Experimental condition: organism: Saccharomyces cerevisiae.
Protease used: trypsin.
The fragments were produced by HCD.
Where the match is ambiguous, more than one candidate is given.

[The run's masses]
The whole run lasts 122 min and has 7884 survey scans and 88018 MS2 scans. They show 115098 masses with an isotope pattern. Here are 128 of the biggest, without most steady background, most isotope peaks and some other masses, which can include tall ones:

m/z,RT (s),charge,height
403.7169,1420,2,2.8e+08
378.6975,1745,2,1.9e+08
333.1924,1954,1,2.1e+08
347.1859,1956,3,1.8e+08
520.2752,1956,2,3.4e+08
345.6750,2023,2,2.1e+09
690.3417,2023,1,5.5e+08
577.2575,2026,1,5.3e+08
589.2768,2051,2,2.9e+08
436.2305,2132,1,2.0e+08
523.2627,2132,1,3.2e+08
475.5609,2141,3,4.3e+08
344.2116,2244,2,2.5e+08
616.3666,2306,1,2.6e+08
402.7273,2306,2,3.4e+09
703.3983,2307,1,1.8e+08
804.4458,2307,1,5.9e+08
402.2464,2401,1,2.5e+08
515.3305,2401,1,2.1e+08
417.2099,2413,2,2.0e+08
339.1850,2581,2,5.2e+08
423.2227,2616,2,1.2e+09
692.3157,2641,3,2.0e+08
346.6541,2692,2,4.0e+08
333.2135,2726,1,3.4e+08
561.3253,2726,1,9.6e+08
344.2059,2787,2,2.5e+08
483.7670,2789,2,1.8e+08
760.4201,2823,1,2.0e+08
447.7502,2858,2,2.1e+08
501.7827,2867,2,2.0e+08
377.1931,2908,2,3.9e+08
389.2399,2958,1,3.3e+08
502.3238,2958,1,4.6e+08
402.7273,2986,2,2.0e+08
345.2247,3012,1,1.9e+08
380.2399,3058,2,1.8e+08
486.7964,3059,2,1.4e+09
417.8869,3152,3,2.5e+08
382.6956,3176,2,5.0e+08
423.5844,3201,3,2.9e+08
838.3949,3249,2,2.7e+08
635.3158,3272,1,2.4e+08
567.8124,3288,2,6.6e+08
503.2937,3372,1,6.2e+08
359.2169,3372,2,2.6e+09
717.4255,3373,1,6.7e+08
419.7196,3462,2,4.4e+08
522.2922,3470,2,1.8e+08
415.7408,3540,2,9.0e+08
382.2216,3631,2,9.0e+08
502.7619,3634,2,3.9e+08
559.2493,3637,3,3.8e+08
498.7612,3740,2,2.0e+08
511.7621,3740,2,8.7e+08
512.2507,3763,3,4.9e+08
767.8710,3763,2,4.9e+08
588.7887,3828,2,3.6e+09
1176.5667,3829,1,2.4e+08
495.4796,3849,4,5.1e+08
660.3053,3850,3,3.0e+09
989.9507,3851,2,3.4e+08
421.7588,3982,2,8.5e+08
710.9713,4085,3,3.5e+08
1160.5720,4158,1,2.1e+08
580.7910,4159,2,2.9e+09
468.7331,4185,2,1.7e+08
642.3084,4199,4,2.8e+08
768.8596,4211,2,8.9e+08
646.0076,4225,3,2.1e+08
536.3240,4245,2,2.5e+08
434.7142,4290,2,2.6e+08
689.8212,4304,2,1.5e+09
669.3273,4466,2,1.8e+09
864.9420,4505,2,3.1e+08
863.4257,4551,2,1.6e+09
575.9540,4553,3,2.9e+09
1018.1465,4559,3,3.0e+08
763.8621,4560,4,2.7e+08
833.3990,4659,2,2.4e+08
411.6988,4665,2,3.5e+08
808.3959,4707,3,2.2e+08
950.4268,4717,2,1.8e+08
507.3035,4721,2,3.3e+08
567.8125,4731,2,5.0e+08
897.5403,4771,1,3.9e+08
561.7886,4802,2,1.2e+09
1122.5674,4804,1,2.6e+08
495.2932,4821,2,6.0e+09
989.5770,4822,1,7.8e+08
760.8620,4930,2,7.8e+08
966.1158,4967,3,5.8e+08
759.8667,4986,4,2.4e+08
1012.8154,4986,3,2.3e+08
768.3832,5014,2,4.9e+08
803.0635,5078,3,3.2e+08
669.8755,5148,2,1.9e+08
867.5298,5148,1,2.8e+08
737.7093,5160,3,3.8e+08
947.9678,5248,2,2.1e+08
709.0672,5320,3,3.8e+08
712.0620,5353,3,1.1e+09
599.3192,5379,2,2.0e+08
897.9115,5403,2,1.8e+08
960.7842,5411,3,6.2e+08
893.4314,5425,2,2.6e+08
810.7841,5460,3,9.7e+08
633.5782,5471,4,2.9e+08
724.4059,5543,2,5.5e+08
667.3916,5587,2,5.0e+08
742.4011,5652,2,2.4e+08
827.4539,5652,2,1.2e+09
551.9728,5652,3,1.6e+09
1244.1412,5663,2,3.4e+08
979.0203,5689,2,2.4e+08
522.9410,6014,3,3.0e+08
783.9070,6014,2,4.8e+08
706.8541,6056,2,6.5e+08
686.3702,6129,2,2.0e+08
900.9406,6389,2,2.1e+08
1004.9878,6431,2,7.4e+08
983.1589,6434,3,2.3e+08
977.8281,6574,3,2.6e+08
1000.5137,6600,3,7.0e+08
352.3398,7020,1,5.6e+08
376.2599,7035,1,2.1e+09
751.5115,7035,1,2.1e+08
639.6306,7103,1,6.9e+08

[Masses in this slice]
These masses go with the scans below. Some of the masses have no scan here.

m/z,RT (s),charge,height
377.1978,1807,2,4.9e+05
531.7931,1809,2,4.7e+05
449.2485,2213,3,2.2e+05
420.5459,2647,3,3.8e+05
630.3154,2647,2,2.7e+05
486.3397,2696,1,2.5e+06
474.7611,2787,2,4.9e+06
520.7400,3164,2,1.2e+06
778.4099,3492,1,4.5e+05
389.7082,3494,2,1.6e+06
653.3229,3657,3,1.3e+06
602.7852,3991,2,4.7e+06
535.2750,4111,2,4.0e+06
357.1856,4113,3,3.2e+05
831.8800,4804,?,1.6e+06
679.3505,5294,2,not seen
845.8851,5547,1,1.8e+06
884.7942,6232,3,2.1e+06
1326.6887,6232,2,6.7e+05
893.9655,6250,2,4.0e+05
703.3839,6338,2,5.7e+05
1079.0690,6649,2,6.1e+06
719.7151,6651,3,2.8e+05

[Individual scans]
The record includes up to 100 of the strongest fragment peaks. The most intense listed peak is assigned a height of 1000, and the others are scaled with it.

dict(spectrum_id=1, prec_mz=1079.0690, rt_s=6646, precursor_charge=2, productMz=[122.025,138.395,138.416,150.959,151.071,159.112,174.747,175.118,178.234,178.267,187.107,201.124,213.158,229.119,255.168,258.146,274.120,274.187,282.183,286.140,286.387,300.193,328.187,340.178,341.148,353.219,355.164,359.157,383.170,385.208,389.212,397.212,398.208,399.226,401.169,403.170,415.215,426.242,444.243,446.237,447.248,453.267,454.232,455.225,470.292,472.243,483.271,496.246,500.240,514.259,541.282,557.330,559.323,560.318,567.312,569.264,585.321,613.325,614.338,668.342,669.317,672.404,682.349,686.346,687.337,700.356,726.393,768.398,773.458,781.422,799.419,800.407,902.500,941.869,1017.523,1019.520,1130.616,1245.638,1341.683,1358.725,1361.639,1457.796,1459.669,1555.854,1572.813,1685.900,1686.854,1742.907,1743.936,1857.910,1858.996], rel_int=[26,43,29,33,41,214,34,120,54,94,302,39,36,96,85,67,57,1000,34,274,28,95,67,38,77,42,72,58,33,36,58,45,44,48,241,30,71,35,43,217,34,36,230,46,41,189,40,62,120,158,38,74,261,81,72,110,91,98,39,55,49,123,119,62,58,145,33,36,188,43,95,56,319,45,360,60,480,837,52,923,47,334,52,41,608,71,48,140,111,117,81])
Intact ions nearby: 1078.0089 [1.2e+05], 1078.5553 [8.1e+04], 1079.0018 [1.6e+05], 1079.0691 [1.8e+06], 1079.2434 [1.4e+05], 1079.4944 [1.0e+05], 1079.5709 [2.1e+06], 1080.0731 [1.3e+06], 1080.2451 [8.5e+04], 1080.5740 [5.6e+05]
Fragment ions: 274.187: y2, 1358.725: y12, 1245.638: y11, 1572.813: y14, 1130.616: y10, 1017.523: y9, 1457.796: y13, 902.500: y8, 187.107: b2, 286.140: int. IDG, 559.323: y5, 401.169: int. DGLD, 454.232: b5-H2O, 446.237: y4, 159.112: a2, 472.243: b5, 773.458: y7, 700.356: b7, 1742.907: y16, 672.404: y6, 175.118: y1, 682.349: b7-H2O, 1857.910: y17, 229.119: int. ID, 300.193: b3, 799.419: b8, 585.321: b6, 557.330: a6, 567.312: b6-H2O, 415.215: b4, 1685.900: y15, 328.187: int. VID, 389.212: y3, 1341.683: y12-NH3, 399.226: int. IDGL, 397.212: b4-H2O, 781.422: b8-H2O, 444.243: a5, 201.124: int. ID-CO, 385.208: int. VIDG, 282.183: b3-H2O
Hits:
#1 SVIDGLDVLDLDETILGDVR - 0.99

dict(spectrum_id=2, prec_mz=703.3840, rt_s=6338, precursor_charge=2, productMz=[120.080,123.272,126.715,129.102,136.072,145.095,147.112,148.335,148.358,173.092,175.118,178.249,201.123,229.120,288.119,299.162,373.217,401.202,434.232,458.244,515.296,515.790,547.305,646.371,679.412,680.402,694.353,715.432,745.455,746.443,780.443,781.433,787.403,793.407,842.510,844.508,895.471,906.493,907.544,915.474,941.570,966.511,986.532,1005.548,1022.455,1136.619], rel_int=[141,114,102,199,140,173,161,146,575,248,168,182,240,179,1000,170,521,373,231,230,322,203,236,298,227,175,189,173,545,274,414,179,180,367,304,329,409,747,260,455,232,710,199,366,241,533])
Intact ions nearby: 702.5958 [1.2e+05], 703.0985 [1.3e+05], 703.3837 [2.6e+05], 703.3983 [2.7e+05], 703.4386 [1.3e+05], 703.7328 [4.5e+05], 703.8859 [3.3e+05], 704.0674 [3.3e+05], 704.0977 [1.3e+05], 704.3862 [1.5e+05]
Fragment ions: 288.119: b3, 906.493: y8, 401.202: b4, 793.407: y7, 1005.548: y9, 646.371: y6, 173.092: b2, 547.305: y5, 434.232: y4, 129.102: y1-H2O, 145.095: a2, 147.112: y1
Hits:
#1 TADLVLM[+15.9949]VLDATK - 0.99

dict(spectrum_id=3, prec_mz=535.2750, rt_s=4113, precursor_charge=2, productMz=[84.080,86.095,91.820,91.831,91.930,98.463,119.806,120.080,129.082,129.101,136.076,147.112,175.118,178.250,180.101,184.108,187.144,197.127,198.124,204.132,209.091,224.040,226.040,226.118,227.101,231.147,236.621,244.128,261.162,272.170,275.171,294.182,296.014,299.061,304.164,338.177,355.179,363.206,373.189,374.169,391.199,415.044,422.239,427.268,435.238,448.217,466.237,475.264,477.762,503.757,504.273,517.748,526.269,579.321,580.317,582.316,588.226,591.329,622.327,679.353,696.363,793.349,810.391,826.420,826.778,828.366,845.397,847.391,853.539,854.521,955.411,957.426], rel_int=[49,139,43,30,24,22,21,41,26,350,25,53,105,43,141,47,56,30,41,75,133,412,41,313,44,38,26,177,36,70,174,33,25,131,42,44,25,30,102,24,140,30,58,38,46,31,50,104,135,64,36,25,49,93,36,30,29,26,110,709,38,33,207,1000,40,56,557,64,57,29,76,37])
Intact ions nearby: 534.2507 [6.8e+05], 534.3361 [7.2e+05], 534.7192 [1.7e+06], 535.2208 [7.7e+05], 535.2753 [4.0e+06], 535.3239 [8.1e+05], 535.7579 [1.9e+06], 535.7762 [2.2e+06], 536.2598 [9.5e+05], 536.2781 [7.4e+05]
Fragment ions: 826.420: y7, 679.353: y6, 226.118: b2-H2O, 244.128: b2, 391.199: b3, 477.762: y8(2+), 622.327: y5, 175.118: y1, 475.264: y4, 373.189: b3-H2O, 526.269: parent-H2O(2+), 84.080: Imm-K-NH3, 227.101: b2-NH3, 120.080: Imm-F, 448.217: b4, 363.206: a3, 374.169: b3-NH3
Hits:
#1 DKFGFSNVR - 0.99

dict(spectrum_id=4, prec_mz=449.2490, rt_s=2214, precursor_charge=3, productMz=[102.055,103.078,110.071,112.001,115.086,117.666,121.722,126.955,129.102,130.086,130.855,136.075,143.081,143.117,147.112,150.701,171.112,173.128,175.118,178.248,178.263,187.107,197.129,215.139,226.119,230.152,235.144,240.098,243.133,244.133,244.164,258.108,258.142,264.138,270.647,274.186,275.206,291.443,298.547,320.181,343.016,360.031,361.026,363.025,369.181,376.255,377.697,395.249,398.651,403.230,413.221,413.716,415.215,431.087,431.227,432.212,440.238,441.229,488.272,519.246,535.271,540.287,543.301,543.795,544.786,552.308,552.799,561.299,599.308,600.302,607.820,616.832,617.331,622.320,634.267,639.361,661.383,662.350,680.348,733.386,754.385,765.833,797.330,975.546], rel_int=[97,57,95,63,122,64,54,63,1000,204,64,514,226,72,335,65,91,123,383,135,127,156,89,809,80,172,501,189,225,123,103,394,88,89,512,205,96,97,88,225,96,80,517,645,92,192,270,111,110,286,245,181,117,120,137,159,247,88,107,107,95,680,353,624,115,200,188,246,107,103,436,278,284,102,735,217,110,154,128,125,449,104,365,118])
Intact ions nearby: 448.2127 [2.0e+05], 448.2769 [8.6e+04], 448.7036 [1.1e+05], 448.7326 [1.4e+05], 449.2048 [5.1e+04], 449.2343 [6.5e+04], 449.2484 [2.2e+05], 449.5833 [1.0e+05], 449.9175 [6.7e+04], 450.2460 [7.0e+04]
Fragment ions: 129.102: y1-H2O, 215.139: a2, 543.795: y10-NH3(2+), 607.820: y11-H2O(2+), 543.301: y10-H2O(2+), 147.112: y1, 617.331: y11(2+) 13C, 616.832: y11(2+), 243.133: b2, 130.086: y1-NH3, 552.308: y10(2+), 376.255: y3, 975.546: y9, 395.249: y7(2+), 661.383: y6, 488.272: y9(2+), 102.055: Imm-E, 275.206: y2
Hits:
#1 LEQADKDAVTKK - 0.99
Probable second peptide in the scan: AADVHEVR (2+), giving 143.081: b2, 175.118: y1, 258.108: b3, 274.186: y2, 403.230: y3, 540.287: y4, 754.385: y6

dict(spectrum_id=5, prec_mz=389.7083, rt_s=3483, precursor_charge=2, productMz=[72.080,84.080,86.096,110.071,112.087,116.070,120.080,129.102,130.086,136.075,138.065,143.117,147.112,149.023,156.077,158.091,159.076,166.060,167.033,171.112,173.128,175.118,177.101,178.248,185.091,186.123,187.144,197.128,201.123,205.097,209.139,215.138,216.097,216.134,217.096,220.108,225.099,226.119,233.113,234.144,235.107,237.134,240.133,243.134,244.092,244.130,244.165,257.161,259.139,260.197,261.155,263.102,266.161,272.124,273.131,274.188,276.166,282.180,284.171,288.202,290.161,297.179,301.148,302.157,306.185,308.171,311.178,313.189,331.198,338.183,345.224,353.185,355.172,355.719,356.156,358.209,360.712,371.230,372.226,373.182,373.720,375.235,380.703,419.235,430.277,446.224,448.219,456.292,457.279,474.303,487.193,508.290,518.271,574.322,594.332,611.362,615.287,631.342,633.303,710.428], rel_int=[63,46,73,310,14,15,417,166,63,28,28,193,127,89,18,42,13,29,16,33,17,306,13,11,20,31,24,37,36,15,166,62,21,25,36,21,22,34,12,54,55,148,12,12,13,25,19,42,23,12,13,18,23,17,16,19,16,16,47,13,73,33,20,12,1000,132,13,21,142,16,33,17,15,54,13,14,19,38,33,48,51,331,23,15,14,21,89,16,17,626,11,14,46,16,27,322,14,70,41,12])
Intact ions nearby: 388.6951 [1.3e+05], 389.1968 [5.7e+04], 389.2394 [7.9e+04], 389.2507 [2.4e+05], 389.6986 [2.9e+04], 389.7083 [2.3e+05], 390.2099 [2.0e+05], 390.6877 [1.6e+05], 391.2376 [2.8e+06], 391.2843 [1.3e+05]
Fragment ions: 120.080: Imm-F, 129.102: y1-H2O, 331.198: y3, 147.112: y1, 448.219: b4, 631.342: y6, 130.086: y1-NH3, 234.144: y2, 84.080: Imm-K-NH3, 216.134: y2-H2O, 380.703: parent-H2O(2+), 446.224: y4, 313.189: y3-H2O, 574.322: y5, 205.097: b2, 177.101: a2
Hits:
#1 FGKDPSK - 0.90

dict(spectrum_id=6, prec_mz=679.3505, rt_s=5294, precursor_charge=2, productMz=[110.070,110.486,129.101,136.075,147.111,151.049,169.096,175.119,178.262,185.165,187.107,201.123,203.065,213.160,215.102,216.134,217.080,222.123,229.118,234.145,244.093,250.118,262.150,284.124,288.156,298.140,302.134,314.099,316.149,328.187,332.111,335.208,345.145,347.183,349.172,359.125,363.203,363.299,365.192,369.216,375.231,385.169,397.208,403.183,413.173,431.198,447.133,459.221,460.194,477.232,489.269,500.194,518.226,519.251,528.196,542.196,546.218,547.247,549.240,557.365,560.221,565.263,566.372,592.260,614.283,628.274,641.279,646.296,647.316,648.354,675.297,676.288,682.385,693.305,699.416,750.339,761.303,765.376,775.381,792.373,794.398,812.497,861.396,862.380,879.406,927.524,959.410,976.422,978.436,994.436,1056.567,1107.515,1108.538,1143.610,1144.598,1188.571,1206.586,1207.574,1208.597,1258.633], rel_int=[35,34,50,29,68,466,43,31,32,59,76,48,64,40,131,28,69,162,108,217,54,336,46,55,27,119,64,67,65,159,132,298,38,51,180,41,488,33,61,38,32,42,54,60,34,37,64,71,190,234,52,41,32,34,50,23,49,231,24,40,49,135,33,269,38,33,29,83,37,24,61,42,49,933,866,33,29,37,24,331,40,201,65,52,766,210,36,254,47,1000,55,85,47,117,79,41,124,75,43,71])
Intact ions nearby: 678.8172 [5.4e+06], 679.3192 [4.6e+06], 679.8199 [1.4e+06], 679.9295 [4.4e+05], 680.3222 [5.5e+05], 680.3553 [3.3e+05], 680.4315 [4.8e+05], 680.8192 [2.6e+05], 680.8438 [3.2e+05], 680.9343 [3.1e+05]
Fragment ions: 699.416: y6, 927.524: y8, 812.497: y7, 215.102: b2, 1143.610: y10, 187.107: a2, 1258.633: y11, 302.134: b3, 284.124: b3-H2O, 1056.567: y9, 489.269: y4, 528.196: b5-H2O, 682.385: y6-NH3, 262.150: y2, 413.173: b4-H2O, 375.231: y3, 175.119: y1, 641.279: b6-H2O
Hits:
#1 VDSEDLPLNLSR - 0.50
#2 VDSEDLPLNISR - 0.50
The sequence fits with Ile and with Leu.

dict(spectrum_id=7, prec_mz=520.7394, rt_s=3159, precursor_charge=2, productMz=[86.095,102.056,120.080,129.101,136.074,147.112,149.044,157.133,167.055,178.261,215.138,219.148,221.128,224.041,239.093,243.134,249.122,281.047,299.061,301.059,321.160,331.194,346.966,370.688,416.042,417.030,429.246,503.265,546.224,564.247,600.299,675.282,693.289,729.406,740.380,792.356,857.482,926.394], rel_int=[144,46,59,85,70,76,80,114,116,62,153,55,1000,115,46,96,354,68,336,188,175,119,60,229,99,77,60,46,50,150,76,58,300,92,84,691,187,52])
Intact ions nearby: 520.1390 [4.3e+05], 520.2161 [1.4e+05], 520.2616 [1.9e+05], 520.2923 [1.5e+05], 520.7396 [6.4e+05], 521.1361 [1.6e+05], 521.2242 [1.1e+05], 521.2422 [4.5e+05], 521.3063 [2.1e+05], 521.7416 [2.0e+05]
Fragment ions: 221.128: a2, 792.356: y6, 249.122: b2, 693.289: y5, 321.160: y2, 564.247: y4, 129.101: y1-H2O, 147.112: y1, 120.080: Imm-F, 675.282: y5-H2O, 102.056: Imm-E
Hits:
#1 TFVENEC[+71.0371]K - 0.90

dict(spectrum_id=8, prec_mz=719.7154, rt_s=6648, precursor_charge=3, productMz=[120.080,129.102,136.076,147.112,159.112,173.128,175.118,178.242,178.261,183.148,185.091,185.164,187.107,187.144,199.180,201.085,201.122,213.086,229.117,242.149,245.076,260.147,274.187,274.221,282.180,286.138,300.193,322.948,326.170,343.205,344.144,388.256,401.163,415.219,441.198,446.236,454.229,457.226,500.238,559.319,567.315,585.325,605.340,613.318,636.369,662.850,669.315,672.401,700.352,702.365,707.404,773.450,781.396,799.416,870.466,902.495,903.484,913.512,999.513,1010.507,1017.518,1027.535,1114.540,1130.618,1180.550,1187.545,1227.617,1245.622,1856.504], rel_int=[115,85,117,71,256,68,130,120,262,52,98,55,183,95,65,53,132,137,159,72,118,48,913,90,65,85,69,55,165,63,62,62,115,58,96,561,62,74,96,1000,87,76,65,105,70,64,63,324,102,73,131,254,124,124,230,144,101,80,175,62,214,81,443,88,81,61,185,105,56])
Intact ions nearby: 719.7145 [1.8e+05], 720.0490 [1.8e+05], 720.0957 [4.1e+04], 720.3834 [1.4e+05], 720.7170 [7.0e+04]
Same neutral mass as scan 1, at another charge and at about the same time. The peaks in common include that scan's y4, y5, y6, y7, y8, y9, y10 and y11.
Fragment ions: 559.319: y5, 274.187: y2, 446.236: y4, 672.401: y6, 159.112: a2, 773.450: y7, 1017.518: y9, 1227.617: y11-H2O, 187.107: b2, 999.513: y9-H2O, 229.117: int. ID, 902.495: y8, 201.122: int. ID-CO, 175.118: y1, 799.416: b8, 781.396: b8-H2O, 245.076: int. DE, 401.163: int. DGLD, 1245.622: y11, 700.352: b7, 1130.618: y10, 567.315: b6-H2O, 286.138: int. IDG, 1027.535: b10, 585.325: b6, 457.226: int. LDLD, 300.193: b3, 282.180: b3-H2O, 344.144: int. DLD, 454.229: b5-H2O, 415.219: b4
Hits:
#1 SVIDGLDVLDLDETILGDVR - 0.99

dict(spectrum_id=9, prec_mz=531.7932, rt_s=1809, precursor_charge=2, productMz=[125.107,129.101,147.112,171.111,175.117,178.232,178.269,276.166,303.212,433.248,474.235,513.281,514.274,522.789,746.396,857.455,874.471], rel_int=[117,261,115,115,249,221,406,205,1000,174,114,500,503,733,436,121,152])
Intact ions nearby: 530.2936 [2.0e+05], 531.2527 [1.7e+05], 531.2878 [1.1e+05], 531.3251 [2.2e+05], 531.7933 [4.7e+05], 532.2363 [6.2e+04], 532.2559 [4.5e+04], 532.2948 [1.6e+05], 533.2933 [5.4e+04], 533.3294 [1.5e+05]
Fragment ions: no ion series assigned
Hits: no peptide assigned

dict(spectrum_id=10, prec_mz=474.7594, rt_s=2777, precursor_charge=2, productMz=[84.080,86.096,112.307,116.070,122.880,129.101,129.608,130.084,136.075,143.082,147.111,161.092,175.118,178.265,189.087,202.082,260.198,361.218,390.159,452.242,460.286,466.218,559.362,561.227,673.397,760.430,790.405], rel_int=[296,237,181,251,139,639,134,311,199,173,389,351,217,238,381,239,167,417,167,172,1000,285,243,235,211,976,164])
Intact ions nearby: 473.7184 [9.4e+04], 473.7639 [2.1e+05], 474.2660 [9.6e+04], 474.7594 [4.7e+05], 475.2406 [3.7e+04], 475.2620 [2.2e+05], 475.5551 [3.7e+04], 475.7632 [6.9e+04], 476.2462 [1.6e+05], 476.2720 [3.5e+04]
Fragment ions: 460.286: y4, 760.430: y7, 361.218: y3, 189.087: b2, 161.092: a2, 559.362: y5, 202.082: int. SN, 175.118: y1, 673.397: y6, 390.159: b4
Hits:
#1 STSNVVVSR - 0.99

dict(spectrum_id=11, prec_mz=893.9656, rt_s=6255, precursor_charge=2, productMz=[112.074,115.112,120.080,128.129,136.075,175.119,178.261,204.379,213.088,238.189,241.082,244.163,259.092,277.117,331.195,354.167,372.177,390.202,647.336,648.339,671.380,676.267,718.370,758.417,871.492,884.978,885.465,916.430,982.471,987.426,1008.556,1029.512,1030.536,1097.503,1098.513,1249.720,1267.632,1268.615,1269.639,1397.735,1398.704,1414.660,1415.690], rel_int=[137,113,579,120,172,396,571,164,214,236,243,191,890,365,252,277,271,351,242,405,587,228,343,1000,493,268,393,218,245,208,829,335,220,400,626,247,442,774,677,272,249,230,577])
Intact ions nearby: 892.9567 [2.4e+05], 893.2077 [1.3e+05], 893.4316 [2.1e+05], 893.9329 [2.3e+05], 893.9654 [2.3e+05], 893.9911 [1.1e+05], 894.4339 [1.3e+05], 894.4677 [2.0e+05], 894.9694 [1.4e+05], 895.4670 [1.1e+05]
Fragment ions: 758.417: y7, 1008.556: y9, 671.380: y6, 120.080: Imm-F, 871.492: y8, 175.119: y1, 885.465: parent-NH3(2+), 277.117: b2, 390.202: b3, 1029.512: b8, 1397.735: y12, 916.430: b7
Hits:
#1 [+42.0106]-SFLQNFHISPGQTIR - 0.99
Probable second peptide in the scan: EEIFGLDTYAAGSTSPK (2+), giving 244.163: y2, 259.092: b2, 331.195: y3, 372.177: b3, 647.336: y7, 718.370: y8, 1097.503: y11

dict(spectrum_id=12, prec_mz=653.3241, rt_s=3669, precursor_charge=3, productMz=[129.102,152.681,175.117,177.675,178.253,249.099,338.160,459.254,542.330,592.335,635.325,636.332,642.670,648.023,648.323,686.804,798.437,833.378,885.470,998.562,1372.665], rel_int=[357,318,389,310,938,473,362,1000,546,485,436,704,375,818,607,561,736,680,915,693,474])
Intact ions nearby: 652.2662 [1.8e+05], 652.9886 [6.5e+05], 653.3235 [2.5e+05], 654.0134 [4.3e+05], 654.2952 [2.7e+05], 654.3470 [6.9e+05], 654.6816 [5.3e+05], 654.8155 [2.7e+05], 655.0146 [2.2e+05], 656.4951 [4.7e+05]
Fragment ions: no ion series assigned
Hits: unassigned

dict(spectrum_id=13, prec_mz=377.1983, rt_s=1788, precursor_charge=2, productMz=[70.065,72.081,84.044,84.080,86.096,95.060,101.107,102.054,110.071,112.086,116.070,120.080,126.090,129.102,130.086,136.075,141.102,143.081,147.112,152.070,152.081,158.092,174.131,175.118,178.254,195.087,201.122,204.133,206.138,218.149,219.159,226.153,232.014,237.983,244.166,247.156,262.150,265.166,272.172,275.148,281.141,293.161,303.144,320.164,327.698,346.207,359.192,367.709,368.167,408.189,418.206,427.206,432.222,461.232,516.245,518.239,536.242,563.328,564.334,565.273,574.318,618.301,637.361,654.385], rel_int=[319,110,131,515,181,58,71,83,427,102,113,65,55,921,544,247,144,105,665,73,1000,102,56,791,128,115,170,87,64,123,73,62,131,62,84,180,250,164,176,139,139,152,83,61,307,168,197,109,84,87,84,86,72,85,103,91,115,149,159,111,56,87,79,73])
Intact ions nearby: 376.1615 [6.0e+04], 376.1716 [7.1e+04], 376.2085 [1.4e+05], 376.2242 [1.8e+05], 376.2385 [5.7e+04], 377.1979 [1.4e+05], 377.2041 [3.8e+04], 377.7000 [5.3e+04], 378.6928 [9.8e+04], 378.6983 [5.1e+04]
Fragment ions: 152.081: a1, 129.102: y1-H2O, 147.112: y1, 130.086: y1-NH3, 84.080: Imm-K-NH3, 110.071: Imm-H, 86.096: Imm-L/I, 201.122: y2-NH3, 346.207: y4, 265.166: a2, 293.161: b2, 275.148: b2-H2O, 218.149: y2, 536.242: b5, 518.239: b5-H2O, 408.189: b3, 461.232: y5, 101.107: Imm-K, 574.318: y6
Hits:
#1 [+42.0106]-HIDAGAK - 0.90

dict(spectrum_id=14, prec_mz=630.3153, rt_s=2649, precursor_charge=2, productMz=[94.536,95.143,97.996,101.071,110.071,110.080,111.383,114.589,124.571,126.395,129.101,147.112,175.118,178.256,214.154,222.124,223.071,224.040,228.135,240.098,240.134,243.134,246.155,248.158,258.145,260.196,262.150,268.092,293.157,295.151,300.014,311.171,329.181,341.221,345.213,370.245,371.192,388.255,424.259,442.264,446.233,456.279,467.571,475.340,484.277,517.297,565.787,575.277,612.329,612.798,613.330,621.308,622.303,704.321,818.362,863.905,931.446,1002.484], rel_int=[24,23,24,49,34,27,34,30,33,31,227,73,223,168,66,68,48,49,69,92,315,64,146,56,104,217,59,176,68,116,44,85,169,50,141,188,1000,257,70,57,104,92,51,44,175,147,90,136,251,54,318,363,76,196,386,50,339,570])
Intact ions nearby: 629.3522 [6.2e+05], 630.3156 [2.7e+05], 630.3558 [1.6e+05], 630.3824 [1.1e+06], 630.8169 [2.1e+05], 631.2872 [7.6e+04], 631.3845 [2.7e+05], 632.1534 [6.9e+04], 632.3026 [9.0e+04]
Fragment ions: 1002.484: y9, 818.362: y7, 621.308: parent-H2O(2+), 931.446: y8, 240.134: b2-H2O, 175.118: y1, 704.321: y6, 329.181: b3, 246.155: y2, 575.277: y5, 446.233: y4, 258.145: b2, 565.787: y10(2+), 311.171: b3-H2O, 424.259: b4-H2O, 228.135: int. LN, 442.264: b4
Hits:
#1 EKALNEEAEAR - 0.99

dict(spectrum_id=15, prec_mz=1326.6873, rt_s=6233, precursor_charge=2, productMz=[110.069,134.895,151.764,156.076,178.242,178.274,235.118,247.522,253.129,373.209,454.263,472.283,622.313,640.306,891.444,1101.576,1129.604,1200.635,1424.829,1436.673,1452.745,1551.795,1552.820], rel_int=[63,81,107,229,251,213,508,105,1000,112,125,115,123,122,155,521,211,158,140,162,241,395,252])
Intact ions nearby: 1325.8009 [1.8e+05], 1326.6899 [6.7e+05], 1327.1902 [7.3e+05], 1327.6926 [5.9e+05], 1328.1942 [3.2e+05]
Fragment ions: 253.129: y2, 1101.576: y10, 235.118: y2-H2O, 1551.795: b16, 1452.745: b15, 156.076: y1, 1200.635: y11, 891.444: y8, 454.263: b5-H2O, 472.283: b5, 373.209: b4, 110.069: Imm-H
Hits:
#1 TTGIVLDSGDGVTHVVPIYAGFSLPH - 0.90

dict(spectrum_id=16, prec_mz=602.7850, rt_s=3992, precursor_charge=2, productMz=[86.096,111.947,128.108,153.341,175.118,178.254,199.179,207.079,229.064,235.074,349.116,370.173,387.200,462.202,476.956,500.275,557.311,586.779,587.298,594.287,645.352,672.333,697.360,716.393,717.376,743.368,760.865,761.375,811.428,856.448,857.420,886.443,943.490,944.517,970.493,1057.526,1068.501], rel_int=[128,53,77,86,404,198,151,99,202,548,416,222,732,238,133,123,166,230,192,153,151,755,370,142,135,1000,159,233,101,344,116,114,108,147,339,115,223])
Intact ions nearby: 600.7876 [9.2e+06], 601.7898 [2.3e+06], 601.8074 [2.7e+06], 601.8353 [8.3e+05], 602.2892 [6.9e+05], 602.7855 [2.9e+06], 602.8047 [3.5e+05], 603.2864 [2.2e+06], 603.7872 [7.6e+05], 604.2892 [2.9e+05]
Fragment ions: no ion series assigned
Hits: not identified

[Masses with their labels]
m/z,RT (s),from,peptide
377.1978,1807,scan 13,[+42.0106]-HIDAGAK
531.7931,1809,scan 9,not assigned
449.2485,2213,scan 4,LEQADKDAVTKK
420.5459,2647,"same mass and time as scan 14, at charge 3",EKALNEEAEAR
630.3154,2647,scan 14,EKALNEEAEAR
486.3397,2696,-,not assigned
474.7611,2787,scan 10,STSNVVVSR
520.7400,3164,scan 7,TFVENEC[+71.0371]K
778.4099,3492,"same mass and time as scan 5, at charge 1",FGKDPSK
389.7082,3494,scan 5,FGKDPSK
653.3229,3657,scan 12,not assigned
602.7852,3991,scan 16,not assigned
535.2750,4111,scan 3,DKFGFSNVR
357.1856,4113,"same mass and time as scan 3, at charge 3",DKFGFSNVR
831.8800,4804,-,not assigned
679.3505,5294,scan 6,VDSEDLPLNLSR (I or L uncertain)
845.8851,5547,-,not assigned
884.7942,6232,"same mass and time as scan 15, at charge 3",TTGIVLDSGDGVTHVVPIYAGFSLPH
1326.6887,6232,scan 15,TTGIVLDSGDGVTHVVPIYAGFSLPH
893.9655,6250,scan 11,[+42.0106]-SFLQNFHISPGQTIR
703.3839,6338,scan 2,TADLVLM[+15.9949]VLDATK
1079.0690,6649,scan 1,SVIDGLDVLDLDETILGDVR
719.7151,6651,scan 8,SVIDGLDVLDLDETILGDVR